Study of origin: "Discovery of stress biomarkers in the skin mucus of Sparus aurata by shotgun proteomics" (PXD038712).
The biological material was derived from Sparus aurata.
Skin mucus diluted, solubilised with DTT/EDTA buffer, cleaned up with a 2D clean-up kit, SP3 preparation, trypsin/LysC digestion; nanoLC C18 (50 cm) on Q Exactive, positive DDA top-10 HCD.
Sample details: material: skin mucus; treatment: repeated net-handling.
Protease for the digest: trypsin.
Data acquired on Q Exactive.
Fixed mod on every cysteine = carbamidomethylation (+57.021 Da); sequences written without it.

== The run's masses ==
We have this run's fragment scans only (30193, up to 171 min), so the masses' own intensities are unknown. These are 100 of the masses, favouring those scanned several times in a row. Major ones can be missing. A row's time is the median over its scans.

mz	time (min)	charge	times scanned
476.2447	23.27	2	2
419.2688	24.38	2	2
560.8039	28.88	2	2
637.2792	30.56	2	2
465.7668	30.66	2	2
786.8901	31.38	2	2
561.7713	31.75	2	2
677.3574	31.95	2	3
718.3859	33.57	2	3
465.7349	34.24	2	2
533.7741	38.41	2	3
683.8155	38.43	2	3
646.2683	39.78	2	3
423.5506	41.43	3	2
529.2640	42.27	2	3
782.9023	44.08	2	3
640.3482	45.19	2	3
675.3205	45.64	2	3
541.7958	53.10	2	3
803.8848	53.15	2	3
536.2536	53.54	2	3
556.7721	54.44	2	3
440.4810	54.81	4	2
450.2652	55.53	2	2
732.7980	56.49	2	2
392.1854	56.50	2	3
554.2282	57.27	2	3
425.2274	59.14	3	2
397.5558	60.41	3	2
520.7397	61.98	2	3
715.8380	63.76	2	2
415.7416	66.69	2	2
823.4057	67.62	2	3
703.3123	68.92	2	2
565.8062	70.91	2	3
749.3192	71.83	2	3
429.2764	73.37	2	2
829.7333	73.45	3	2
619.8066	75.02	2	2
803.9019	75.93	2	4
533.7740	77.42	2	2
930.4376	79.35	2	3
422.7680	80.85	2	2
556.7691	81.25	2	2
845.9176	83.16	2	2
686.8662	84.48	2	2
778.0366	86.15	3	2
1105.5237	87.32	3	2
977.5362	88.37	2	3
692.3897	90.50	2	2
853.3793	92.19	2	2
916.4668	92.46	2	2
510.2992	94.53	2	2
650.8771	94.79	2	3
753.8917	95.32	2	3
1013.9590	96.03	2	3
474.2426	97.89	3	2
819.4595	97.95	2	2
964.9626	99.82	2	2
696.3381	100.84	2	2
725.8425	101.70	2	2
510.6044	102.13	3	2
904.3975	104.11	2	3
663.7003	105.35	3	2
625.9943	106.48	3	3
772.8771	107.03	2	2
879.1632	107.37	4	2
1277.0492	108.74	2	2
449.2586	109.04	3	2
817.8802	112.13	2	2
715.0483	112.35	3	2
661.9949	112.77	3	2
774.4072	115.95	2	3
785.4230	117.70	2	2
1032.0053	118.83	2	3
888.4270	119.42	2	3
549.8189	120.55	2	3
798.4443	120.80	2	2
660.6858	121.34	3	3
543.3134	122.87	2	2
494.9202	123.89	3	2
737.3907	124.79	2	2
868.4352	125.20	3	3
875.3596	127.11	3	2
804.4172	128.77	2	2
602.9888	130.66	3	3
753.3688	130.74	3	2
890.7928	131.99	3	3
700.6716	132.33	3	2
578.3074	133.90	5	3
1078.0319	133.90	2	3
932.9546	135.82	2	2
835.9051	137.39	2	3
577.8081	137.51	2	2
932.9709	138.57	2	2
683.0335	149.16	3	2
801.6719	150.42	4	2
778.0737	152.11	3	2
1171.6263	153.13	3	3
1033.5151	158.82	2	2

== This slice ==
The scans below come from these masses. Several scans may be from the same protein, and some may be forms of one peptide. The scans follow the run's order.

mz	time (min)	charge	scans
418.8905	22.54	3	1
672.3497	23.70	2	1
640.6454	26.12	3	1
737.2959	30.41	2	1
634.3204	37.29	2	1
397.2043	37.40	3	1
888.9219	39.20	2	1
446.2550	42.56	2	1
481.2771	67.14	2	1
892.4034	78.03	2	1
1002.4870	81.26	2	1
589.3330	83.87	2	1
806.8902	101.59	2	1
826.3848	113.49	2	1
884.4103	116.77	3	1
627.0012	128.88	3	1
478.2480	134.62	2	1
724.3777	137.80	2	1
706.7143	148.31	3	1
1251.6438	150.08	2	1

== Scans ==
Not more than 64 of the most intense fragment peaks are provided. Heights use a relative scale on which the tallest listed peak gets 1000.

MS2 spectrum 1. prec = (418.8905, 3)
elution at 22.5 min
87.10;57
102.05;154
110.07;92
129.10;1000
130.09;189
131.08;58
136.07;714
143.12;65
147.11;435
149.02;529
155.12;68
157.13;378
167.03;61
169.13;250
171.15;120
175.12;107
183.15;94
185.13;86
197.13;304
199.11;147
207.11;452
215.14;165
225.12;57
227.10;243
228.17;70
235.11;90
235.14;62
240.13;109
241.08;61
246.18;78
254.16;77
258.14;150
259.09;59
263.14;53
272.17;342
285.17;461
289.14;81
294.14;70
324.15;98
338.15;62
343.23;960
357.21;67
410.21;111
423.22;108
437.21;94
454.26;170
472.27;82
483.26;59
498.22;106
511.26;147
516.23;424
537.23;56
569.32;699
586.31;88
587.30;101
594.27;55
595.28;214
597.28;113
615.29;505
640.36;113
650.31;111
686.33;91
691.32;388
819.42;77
Likeliest peptide: KEEEVAPEPVK (confidence 99%)
Protein: Zinc finger protein 185 with LIM domain (znf185, A0A671VRK1)
Interpreted peaks: 129.10 (y1-H2O); 343.23 (y3); 569.32 (y5); 615.29 (b5); 285.17 (y5++); 147.11 (y1); 516.23 (b4); 130.09 (y1-NH3); 454.26 (y4-H2O); 102.05 (imm. E); 258.14 (b2); 640.36 (y6); 597.28 (b5-H2O); 240.13 (b2-H2O); 423.22 (internal PEPV); 498.22 (b4-H2O); 587.30 (a5); 324.15 (internal PEP); 686.33 (b6); 472.27 (y4); 246.18 (y2); 228.17 (y2-H2O)

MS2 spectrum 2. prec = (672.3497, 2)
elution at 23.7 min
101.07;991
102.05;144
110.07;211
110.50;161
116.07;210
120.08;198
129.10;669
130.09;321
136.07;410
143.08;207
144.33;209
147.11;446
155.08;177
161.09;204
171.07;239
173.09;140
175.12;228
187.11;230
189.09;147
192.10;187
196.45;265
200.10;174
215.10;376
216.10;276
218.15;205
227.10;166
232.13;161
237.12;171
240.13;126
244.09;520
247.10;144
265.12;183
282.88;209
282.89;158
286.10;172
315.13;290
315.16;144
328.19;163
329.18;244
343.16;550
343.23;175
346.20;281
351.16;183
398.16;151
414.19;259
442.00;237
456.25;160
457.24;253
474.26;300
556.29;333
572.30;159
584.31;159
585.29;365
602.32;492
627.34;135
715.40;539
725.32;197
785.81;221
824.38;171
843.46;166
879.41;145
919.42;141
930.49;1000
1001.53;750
Likeliest peptide: VDQASQLQQQAK (confidence 99%)
Protein: Uveal autoantigen with coiled-coil domains and ankyrin repeats (UACA, A0A671TN14)
Interpreted peaks: 930.49 (y8); 101.07 (imm. Q); 1001.53 (y9); 129.10 (y1-H2O); 343.16 (b3); 715.40 (y6); 244.09 (internal DQ); 602.32 (y5); 147.11 (y1); 215.10 (b2); 585.29 (y5-NH3); 556.29 (y10-H2O++); 130.09 (y1-NH3); 474.26 (y4); 315.13 (internal DQA); 346.20 (y3); 216.10 (internal SQ); 414.19 (b4); 457.24 (y4-NH3); 329.18 (y3-NH3); 187.11 (a2); 218.15 (y2); 200.10 (internal QA); 843.46 (y7); 328.19 (y3-H2O); 456.25 (y4-H2O); 315.16 (a3)

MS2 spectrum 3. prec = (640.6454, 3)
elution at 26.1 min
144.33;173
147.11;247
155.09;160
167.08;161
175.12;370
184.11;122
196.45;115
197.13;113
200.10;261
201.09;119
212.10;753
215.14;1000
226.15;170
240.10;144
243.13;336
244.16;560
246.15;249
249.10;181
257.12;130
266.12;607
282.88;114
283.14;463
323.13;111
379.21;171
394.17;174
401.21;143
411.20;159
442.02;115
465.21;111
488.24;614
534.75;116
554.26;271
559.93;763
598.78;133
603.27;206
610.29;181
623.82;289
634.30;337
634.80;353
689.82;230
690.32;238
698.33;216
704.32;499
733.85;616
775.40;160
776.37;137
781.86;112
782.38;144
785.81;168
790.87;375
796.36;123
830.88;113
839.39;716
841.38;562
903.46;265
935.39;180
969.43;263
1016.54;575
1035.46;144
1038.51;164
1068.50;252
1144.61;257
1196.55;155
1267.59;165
Likeliest peptide: LEPNAQAQVQHTDSPER (confidence 99%)
Protein: AP-2 complex subunit alpha (AP2A1, A0A671YC99)
Interpreted peaks: 215.14 (a2); 559.93 (y15+++); 212.10 (internal PN); 839.39 (y15++); 733.85 (y13++); 488.24 (y4); 266.12 (internal QH); 841.38 (y7); 704.32 (y6); 283.14 (internal PNA); 790.87 (y14++); 175.12 (y1); 634.80 (y11++ isotope); 634.30 (y11++); 243.13 (b2); 969.43 (y8); 200.10 (internal AQ); 1068.50 (y9); 690.32 (y12-NH3++ isotope); 689.82 (y12-NH3++); 698.33 (y12++); 603.27 (y5); 610.29 (internal PNAQAQ); 1267.59 (y11); 411.20 (internal PNAQ); 1196.55 (y10); 401.21 (y3); 598.78 (y10++); 184.11 (internal PN-CO); 534.75 (y9++); 830.88 (y15-NH3++); 781.86 (y14-H2O++)

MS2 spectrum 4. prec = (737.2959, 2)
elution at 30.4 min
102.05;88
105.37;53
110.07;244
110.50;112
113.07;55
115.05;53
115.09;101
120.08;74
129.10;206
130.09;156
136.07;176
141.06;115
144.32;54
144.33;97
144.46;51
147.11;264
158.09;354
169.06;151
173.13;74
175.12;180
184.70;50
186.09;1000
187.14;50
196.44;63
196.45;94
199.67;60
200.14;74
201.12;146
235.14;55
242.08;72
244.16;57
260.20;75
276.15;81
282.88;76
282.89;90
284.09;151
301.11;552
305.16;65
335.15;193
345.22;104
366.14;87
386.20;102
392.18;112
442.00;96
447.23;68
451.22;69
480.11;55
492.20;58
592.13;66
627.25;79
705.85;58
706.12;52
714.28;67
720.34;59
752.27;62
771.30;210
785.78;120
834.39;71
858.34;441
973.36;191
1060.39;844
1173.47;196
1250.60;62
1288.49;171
Likeliest peptide: NADISDSGSYECR (confidence 99%)
Protein: Ig-like domain-containing protein (A0A671U3F0)
Interpreted peaks: 186.09 (b2); 1060.39 (y9); 301.11 (b3); 858.34 (y7); 158.09 (a2); 771.30 (y6); 1173.47 (y10); 335.15 (y2); 973.36 (y8); 175.12 (y1); 136.07 (imm. Y); 169.06 (b2-NH3); 284.09 (b3-NH3); 201.12 (internal IS); 102.05 (imm. E); 627.25 (y4); 173.13 (internal IS-CO); 714.28 (y5)

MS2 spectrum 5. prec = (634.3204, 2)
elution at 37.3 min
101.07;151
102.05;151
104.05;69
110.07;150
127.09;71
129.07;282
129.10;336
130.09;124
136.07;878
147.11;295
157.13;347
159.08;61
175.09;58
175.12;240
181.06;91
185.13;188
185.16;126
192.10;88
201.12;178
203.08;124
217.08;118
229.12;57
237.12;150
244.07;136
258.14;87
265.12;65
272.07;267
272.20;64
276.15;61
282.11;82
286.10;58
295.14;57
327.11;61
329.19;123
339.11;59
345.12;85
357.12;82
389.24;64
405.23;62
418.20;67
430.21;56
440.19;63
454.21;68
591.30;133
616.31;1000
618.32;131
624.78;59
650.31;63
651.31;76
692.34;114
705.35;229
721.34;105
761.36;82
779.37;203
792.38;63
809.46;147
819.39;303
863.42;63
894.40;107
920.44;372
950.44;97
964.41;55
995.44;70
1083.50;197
Likeliest peptide: ALYTNSSINER (confidence 99%)
Protein: Ankyrin repeat and sterile alpha motif domain containing 1A (ANKS1A, A0A671Y574)
Interpreted peaks: 136.07 (imm. Y); 920.44 (y8); 157.13 (a2); 819.39 (y7); 175.12 (y1); 705.35 (y6); 1083.50 (y9); 185.13 (b2); 102.05 (imm. E); 618.32 (y5); 418.20 (y3); 650.31 (b6)

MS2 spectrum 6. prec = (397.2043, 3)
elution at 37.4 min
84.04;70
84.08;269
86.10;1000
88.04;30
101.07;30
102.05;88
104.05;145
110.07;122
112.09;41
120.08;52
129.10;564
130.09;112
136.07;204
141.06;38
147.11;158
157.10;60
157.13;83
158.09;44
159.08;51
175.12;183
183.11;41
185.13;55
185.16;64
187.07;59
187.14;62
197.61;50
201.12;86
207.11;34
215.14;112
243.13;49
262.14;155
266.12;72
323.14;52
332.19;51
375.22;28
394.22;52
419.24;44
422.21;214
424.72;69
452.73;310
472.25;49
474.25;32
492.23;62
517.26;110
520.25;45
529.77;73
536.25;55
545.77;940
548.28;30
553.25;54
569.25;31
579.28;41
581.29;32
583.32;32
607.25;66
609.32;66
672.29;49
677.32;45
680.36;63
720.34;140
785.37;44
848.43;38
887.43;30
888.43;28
Likeliest peptide: VGEAREELMR (confidence 99%)
Protein: ADP-ribosylation factor (arf2a, A0A671Y214)
Interpreted peaks: 86.10 (imm. L/I); 545.77 (y9++); 129.10 (a2); 452.73 (y7++); 175.12 (y1); 104.05 (imm. M); 517.26 (y8++); 102.05 (imm. E); 84.04 (imm. E-H2O); 157.10 (b2); 187.07 (internal GE); 159.08 (internal GE-CO); 677.32 (y5); 419.24 (y3); 158.09 (y1-NH3); 112.09 (imm. R-NH3); 887.43 (y7-NH3); 548.28 (y4)
Apparently also in the isolation window: LEVKLDTEDK/3 at m/z 397.21, with 147.11 (y1); 243.13 (b2); 262.14 (y2); 492.23 (y4); 607.25 (y5); 720.34 (y6); 848.43 (y7)

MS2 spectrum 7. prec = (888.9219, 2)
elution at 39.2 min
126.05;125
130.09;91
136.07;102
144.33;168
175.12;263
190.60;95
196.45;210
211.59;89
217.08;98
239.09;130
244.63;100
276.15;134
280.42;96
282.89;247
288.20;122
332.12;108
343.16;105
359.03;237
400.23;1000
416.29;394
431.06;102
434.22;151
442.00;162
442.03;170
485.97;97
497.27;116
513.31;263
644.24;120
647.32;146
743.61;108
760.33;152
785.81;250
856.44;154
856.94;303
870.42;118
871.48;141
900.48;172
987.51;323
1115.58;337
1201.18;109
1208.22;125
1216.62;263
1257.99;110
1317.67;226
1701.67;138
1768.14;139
Likeliest peptide: DENTTTQSSNSVLPQR (confidence 99%)
Protein: Ankyrin repeat and sterile alpha motif domain containing 1A (ANKS1A, A0A671Y574)
Interpreted peaks: 400.23 (y3); 1115.58 (y10); 987.51 (y9); 175.12 (y1); 1216.62 (y11); 513.31 (y4); 1317.67 (y12); 900.48 (y8); 644.24 (b6-H2O); 217.08 (a2)

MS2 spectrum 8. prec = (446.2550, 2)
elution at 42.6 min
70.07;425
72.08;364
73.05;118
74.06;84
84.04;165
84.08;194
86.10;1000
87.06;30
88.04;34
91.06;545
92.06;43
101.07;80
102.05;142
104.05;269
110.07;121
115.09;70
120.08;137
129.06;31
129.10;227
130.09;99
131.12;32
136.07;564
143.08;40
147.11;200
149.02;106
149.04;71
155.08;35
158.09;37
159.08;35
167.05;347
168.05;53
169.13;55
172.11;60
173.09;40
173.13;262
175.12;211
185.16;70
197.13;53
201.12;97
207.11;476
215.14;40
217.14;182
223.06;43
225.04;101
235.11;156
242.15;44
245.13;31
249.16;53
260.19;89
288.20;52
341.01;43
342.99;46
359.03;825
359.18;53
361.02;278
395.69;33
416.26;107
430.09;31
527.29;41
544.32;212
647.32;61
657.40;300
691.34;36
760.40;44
Likeliest peptide: AYLQQIR (confidence 99%)
Protein: Actin-related protein 2/3 complex subunit 3 (ARPC3, A0A671XAU3)
Interpreted peaks: 86.10 (imm. L/I); 136.07 (imm. Y); 207.11 (a2); 657.40 (y5); 544.32 (y4); 175.12 (y1); 84.04 (imm. Q-NH3); 235.11 (b2); 416.26 (y3); 101.07 (imm. Q); 288.20 (y2); 527.29 (y4-NH3); 158.09 (y1-NH3)

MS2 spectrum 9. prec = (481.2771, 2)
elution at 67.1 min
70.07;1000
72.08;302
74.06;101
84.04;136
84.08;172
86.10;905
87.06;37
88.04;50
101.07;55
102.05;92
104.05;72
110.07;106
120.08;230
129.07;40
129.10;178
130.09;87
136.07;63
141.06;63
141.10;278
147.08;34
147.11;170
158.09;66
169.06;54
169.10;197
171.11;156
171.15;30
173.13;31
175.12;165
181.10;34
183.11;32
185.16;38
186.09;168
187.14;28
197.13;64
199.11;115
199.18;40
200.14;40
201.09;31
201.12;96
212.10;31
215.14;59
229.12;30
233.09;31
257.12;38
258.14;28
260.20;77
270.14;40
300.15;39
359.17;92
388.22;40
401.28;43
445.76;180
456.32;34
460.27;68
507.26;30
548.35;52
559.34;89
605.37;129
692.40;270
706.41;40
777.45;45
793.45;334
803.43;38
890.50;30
Likeliest peptide: APTSGFLIR (confidence 99%)
Protein: Zinc finger protein 185 with LIM domain (znf185, A0A671VRK1)
Interpreted peaks: 70.07 (imm. P); 86.10 (imm. L/I); 793.45 (y7); 141.10 (a2); 692.40 (y6); 120.08 (imm. F); 169.10 (b2); 445.76 (y8++); 175.12 (y1); 171.11 (internal PT-CO); 605.37 (y5); 199.11 (internal PT); 74.06 (imm. T); 158.09 (y1-NH3); 548.35 (y4); 401.28 (y3); 388.22 (y7-H2O++); 270.14 (b3); 181.10 (internal PT-H2O); 890.50 (y8)

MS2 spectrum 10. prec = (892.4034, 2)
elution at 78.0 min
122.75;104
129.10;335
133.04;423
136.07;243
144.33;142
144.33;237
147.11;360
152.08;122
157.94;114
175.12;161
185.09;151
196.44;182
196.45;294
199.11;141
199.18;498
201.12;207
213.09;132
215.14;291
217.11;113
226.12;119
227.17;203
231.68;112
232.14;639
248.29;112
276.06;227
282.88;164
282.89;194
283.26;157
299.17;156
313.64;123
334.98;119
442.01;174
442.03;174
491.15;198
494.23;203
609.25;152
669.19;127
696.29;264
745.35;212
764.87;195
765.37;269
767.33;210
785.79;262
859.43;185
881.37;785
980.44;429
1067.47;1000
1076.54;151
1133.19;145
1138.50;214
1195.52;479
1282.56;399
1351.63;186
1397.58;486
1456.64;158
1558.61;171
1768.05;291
Likeliest peptide: LLCDSGASVNASDFDGR (confidence 99%)
Protein: Uveal autoantigen with coiled-coil domains and ankyrin repeats (UACA, A0A671TN14)
Interpreted peaks: 1067.47 (y10); 881.37 (y8); 232.14 (y2); 199.18 (a2); 1397.58 (y14); 1195.52 (y12); 980.44 (y9); 133.04 (imm. C(cam)); 1282.56 (y13); 696.29 (y6); 276.06 (internal CD); 1138.50 (y11); 767.33 (y7); 494.23 (y4); 227.17 (b2); 175.12 (y1); 609.25 (y5)

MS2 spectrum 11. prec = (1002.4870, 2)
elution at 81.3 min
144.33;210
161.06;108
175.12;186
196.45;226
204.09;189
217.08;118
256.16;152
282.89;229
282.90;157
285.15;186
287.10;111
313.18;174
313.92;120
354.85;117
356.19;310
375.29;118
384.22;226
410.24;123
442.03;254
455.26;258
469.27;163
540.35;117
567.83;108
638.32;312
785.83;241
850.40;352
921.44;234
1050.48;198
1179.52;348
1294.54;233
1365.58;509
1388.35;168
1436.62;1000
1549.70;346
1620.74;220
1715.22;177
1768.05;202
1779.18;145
Likeliest peptide: VGVQAIAADEEAPDYGSGVR (confidence 99%)
Protein: plus-end-directed kinesin ATPase (KIF1B, A0A671V1I5)
Interpreted peaks: 1436.62 (y14); 1365.58 (y13); 850.40 (y8); 1179.52 (y11); 1549.70 (y15); 638.32 (y6); 356.19 (internal GVQA); 455.26 (b5); 921.44 (y9); 1294.54 (y12); 384.22 (b4); 1620.74 (y16); 1050.48 (y10); 285.15 (internal GVQ); 175.12 (y1); 313.18 (internal QAI); 256.16 (b3)

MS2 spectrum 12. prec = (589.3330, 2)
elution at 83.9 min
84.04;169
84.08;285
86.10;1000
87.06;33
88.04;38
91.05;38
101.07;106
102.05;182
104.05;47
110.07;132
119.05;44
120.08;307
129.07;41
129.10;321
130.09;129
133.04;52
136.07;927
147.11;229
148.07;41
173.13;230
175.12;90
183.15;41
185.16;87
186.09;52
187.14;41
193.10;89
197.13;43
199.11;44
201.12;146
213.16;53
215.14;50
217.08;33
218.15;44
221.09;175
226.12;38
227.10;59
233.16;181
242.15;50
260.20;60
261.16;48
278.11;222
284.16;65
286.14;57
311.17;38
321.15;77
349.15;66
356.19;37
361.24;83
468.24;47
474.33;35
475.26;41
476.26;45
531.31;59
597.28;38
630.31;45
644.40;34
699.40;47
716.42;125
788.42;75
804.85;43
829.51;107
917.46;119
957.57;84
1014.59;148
Likeliest peptide: YGGALQNLTLK (confidence 99%)
Protein: AP-2 complex subunit alpha (AP2A1, A0A671YC99)
Interpreted peaks: 86.10 (imm. L/I); 136.07 (imm. Y); 129.10 (y1-H2O); 84.08 (imm. K-NH3); 147.11 (y1); 278.11 (b3); 221.09 (b2); 84.04 (imm. Q-NH3); 1014.59 (y10); 130.09 (y1-NH3); 716.42 (y6); 829.51 (y7); 101.07 (imm. Q); 193.10 (a2); 957.57 (y9); 361.24 (y3); 321.15 (a4); 349.15 (b4); 260.20 (y2); 186.09 (internal GGA); 242.15 (internal LQ); 215.14 (internal LT); 699.40 (y6-NH3); 197.13 (internal LT-H2O); 187.14 (internal LT-CO); 129.07 (internal GA); 356.19 (internal LQN); 474.33 (y4); 87.06 (imm. N)

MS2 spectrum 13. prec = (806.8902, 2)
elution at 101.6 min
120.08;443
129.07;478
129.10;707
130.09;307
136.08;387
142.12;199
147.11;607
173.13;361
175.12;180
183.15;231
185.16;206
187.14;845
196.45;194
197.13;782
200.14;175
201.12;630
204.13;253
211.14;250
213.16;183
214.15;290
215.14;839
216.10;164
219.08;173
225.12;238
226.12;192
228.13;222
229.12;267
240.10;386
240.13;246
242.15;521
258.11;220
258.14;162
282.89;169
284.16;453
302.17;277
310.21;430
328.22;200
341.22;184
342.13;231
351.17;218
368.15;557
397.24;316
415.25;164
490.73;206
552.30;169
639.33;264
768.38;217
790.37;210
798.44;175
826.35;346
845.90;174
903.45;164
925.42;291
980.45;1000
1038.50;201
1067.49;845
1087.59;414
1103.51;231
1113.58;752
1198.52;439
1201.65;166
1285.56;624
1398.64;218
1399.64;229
Likeliest peptide: LTLSMSPDESYLEK (confidence 99%)
Protein: Presequence protease, mitochondrial (PITRM1, A0A671YWV9)
Interpreted peaks: 980.45 (y8); 187.14 (a2); 1067.49 (y9); 215.14 (b2); 197.13 (b2-H2O); 129.10 (y1-H2O); 201.12 (internal LS); 1285.56 (y11); 147.11 (y1); 284.16 (internal TLS-H2O); 1198.52 (y10); 310.21 (b3-H2O); 136.08 (imm. Y); 173.13 (internal LS-CO); 397.24 (b4-H2O); 130.09 (y1-NH3); 302.17 (internal TLS); 639.33 (y5); 342.13 (internal PDE); 1399.64 (y12 isotope); 1398.64 (y12); 768.38 (y6); 490.73 (y8++); 328.22 (b3); 219.08 (internal SM); 552.30 (y4); 415.25 (b4); 258.14 (y2-H2O)

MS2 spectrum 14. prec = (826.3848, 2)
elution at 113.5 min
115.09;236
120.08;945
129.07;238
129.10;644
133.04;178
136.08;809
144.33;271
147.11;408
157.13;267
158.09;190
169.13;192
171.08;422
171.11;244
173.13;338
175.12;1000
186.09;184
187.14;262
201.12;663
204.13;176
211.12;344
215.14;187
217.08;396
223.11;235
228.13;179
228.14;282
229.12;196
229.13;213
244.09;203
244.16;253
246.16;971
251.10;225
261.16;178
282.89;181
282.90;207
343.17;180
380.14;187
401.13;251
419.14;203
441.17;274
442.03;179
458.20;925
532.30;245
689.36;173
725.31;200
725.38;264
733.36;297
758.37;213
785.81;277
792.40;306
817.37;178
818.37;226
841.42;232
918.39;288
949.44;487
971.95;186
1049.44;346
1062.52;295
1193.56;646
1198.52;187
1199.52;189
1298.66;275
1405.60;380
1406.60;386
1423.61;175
Likeliest peptide: ARDDMISEMLNEAR isolated at M+1 (confidence 99%)
Protein: ATPase H+ transporting V1 subunit E1b (atp6v1e1b, A0A671VVI6)
Interpreted peaks: 175.12 (y1); 246.16 (y2); 458.20 (b4); 1193.56 (y10); 949.44 (y8); 1406.60 (y12-NH3); 1405.60 (b12); 1049.44 (b9); 211.12 (b2-NH3); 733.36 (y6); 1062.52 (y9); 918.39 (b8); 228.14 (b2); 441.17 (b4-NH3); 229.13 (y2-NH3); 158.09 (y1-NH3); 343.17 (b3); 817.37 (precursor-NH3++); 1423.61 (y12)

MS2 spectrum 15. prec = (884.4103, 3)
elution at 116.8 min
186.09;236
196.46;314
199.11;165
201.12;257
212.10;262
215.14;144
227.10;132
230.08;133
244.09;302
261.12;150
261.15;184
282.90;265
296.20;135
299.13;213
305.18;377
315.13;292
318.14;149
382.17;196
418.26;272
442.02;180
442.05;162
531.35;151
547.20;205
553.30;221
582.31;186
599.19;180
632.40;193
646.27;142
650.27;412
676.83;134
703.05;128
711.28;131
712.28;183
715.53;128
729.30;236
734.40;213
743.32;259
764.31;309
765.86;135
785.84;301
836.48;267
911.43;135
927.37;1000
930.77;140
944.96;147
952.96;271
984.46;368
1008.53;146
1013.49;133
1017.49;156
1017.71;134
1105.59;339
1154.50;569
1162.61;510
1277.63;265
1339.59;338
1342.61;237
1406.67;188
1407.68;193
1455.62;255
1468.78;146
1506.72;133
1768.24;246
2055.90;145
Likeliest peptide: STDNESIPNSTVEDGPGDGFTILSAK (confidence 90%)
Protein: MacroH2A.2 histone (MACROH2A2, A0A671UF79)
Interpreted peaks: 1162.61 (y12); 305.18 (y3); 1105.59 (y11); 418.26 (y4); 952.96 (y19++); 836.48 (y8); 1277.63 (y13); 212.10 (internal GPG); 201.12 (y2-NH3); 729.30 (b7-H2O); 553.30 (y11++); 299.13 (internal PNS); 547.20 (b5); 1407.68 (y14 isotope); 632.40 (y6); 1406.67 (y14); 531.35 (y5); 1008.53 (y10); 230.08 (internal GDG)

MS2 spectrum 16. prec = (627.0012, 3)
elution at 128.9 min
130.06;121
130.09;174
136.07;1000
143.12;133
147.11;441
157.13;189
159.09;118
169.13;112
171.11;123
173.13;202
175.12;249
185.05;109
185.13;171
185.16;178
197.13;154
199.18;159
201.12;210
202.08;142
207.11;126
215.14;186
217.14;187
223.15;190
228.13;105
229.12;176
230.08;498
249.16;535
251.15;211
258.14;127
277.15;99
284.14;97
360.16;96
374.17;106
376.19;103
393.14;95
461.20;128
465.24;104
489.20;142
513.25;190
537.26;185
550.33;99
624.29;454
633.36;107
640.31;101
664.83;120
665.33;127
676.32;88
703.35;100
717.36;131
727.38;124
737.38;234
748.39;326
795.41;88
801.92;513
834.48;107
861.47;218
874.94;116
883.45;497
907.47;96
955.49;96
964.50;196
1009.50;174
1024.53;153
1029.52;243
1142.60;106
Likeliest peptide: IYARPWQGGLLSGGFEK (confidence 99%)
Protein: Pyruvate dehydrogenase phosphatase regulatory subunit, mitochondrial (PDPR, A0A671Y7L7)
Interpreted peaks: 136.07 (imm. Y); 249.16 (a2); 801.92 (y15++); 883.45 (y16++); 624.29 (y6); 147.11 (y1); 1029.52 (b9); 737.38 (y7); 201.12 (internal LS); 173.13 (internal LS-CO); 964.50 (y10); 537.26 (y5); 130.09 (y1-NH3); 202.08 (internal SGG); 143.12 (internal GL-CO); 258.14 (y2-H2O); 171.11 (internal GL); 159.09 (imm. W); 874.94 (y16-NH3++); 1142.60 (b10); 228.13 (internal GGL); 277.15 (b2); 284.14 (internal PW)

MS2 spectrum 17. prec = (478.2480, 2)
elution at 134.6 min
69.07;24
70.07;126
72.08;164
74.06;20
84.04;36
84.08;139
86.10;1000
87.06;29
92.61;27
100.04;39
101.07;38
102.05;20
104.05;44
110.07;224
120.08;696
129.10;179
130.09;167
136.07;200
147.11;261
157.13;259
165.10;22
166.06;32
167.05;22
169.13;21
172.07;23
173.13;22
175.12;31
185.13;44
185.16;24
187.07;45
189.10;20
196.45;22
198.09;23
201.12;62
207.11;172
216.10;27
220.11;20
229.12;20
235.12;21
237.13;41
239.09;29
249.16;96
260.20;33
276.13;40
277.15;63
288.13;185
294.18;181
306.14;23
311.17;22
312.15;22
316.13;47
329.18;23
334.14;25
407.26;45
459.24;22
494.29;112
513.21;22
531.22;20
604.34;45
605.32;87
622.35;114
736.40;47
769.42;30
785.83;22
Likeliest peptide: (+42.01)-GSFQSLFK (confidence 99%)
Protein: ADP-ribosylation factor (arf2a, A0A671Y214)
Interpreted peaks: 86.10 (imm. L/I); 120.08 (imm. F); 147.11 (y1); 294.18 (y2); 129.10 (y1-H2O); 130.09 (y1-NH3); 84.08 (imm. K-NH3); 622.35 (y5); 494.29 (y4); 605.32 (y5-NH3); 277.15 (y2-NH3); 201.12 (internal SL); 316.13 (b3-H2O); 604.34 (y5-H2O); 407.26 (y3); 187.07 (b2); 276.13 (internal FQ); 100.04 (b1); 101.07 (imm. Q); 84.04 (imm. Q-NH3); 769.42 (y6); 216.10 (internal QS); 334.14 (b3); 198.09 (internal QS-H2O); 306.14 (a3); 329.18 (internal QSL); 173.13 (internal SL-CO); 311.17 (internal QSL-H2O); 531.22 (b5-H2O)

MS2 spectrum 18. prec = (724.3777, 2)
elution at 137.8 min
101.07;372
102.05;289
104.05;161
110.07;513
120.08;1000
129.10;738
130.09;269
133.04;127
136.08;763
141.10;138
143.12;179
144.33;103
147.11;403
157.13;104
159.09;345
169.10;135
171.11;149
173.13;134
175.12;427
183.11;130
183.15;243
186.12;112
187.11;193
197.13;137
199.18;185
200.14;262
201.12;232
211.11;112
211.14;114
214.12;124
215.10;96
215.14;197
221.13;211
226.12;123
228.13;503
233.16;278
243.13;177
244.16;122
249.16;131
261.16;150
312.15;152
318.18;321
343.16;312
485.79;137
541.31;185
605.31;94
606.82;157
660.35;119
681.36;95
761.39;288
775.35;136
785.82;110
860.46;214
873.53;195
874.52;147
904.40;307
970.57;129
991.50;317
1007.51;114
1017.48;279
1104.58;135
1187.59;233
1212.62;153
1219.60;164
Likeliest peptide: NLDIMVTMSPLGR isolated at M+1 (confidence 90%)
Protein: Echotoxin-2-like (LOC115571285, A0A671XIL3)
Interpreted peaks: 228.13 (b2); 175.12 (y1); 991.50 (y9); 343.16 (b3); 761.39 (y7); 200.14 (a2); 860.46 (y8); 1219.60 (y11); 104.05 (imm. M); 1104.58 (y10); 660.35 (y6); 211.11 (b2-NH3)
Apparently also in the isolation window: IFGLLEEVENER/2 at m/z 724.38, with 261.16 (b2); 318.18 (b3); 775.35 (y6); 904.40 (y7); 1017.48 (y8); 1187.59 (y10)

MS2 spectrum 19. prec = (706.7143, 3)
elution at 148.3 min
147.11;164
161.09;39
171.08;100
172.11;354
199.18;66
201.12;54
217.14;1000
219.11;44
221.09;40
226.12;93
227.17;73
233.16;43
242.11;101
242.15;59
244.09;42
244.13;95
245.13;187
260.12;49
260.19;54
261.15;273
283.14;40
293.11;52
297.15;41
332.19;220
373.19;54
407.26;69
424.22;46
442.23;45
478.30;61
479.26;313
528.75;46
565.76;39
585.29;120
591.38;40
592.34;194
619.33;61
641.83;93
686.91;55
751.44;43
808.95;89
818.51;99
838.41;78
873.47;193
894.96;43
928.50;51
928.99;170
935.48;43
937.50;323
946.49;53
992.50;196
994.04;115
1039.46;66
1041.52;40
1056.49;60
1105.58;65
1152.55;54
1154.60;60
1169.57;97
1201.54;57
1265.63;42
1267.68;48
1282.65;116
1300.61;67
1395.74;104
Likeliest peptide: MLQEDELRDAVLLIFANK (confidence 99%)
Protein: a variant or close relative of ADP-ribosylation factor (arf2a, A0A671Y214)
Interpreted peaks: 217.14 (a2); 937.50 (y16++); 479.26 (y4); 261.15 (y2); 332.19 (y3); 592.34 (y5); 873.47 (y15++); 245.13 (b2); 928.99 (y16-NH3++); 147.11 (y1); 994.04 (y17++); 818.51 (y7); 244.13 (y2-NH3); 808.95 (y14++); 227.17 (internal LL); 1300.61 (b11); 199.18 (internal LL-CO); 242.15 (internal LQ); 1201.54 (b10); 686.91 (y12++); 373.19 (b3); 219.11 (internal FA); 751.44 (y13++); 565.76 (b9++)
Apparently also in the isolation window: STAISLFYELGDNDLAFIK/3 at m/z 706.36, with 260.12 (b3); 260.19 (y2); 407.26 (y3); 478.30 (y4); 591.38 (y5); 935.48 (y8); 992.50 (y9); 1105.58 (y10)

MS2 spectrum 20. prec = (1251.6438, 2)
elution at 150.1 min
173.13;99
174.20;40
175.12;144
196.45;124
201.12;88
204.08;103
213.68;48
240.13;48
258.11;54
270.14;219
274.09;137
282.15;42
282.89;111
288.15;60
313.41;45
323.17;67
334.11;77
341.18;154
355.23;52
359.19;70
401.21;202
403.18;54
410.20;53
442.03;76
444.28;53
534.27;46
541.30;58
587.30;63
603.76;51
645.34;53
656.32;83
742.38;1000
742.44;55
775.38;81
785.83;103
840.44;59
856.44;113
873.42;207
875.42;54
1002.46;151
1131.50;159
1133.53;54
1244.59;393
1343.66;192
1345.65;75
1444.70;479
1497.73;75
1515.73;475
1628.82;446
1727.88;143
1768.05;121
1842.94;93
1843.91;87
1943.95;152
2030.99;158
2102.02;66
Likeliest peptide: LSSIASTDVLATVLEEMPPFPER (confidence 99%)
Protein: AP-2 complex subunit alpha (AP2A1, A0A671YC99)
Interpreted peaks: 742.38 (y6); 1444.70 (y12); 1515.73 (y13); 1628.82 (y14); 1244.59 (y10); 270.14 (b3-H2O); 873.42 (y7); 401.21 (y3); 1343.66 (y11); 1131.50 (y9); 2030.99 (y18); 1943.95 (y17); 1002.46 (y8); 175.12 (y1); 1727.88 (y15); 856.44 (b9-H2O); 173.13 (a2); 201.12 (b2); 775.38 (b8); 1497.73 (y13-H2O); 359.19 (internal SSIA); 2102.02 (y19); 288.15 (b3); 541.30 (b6-H2O); 403.18 (internal STDV)

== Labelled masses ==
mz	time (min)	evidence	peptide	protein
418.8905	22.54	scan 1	KEEEVAPEPVK	znf185
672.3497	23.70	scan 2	VDQASQLQQQAK	UACA
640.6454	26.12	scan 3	LEPNAQAQVQHTDSPER	AP2A1
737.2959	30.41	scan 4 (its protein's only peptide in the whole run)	NADISDSGSYECR	Ig-like domain-containing protein (A0A671U3F0) (rests on one peptide)
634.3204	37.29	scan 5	ALYTNSSINER	ANKS1A
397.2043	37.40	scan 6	VGEAREELMR	arf2a
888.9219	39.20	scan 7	DENTTTQSSNSVLPQR	ANKS1A
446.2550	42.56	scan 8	AYLQQIR	ARPC3
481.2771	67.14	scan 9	APTSGFLIR	znf185
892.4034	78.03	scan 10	LLCDSGASVNASDFDGR	UACA
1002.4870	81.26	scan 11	VGVQAIAADEEAPDYGSGVR	KIF1B
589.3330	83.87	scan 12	YGGALQNLTLK	AP2A1
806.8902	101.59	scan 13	LTLSMSPDESYLEK	PITRM1
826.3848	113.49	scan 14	ARDDMISEMLNEAR isolated at M+1	atp6v1e1b
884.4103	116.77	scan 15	STDNESIPNSTVEDGPGDGFTILSAK	MACROH2A2
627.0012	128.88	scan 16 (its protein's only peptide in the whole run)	IYARPWQGGLLSGGFEK	PDPR (rests on one peptide)
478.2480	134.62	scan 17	(+42.01)-GSFQSLFK	arf2a
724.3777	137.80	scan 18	NLDIMVTMSPLGR isolated at M+1	Echotoxin-2-like (A0A671XIL3)
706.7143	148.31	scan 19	MLQEDELRDAVLLIFANK	a variant or close relative of arf2a
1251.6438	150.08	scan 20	LSSIASTDVLATVLEEMPPFPER	AP2A1

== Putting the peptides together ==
- Scans 1 and 9: 2 peptides of Zinc finger protein 185 with LIM domain (znf185, A0A671VRK1). These scans cover residues 78-86 and 250-260 of its 1139 residues.
- Scans 2 and 10: 2 peptides of Uveal autoantigen with coiled-coil domains and ankyrin repeats (UACA, A0A671TN14). These scans cover residues 167-183 and 1151-1162 of its 1409 residues.
- Scans 3, 12 and 20: 3 peptides of AP-2 complex subunit alpha (AP2A1, A0A671YC99). These scans cover residues 586-608, 852-862 and 951-967 of its 989 residues.
- Scans 5 and 7: 2 peptides of Ankyrin repeat and sterile alpha motif domain containing 1A (ANKS1A, A0A671Y574). These scans cover residues 422-432 and 465-480 of its 1150 residues.
- Scans 6, 17 and 19: 3 peptides of ADP-ribosylation factor (arf2a, A0A671Y214) or of its close relatives.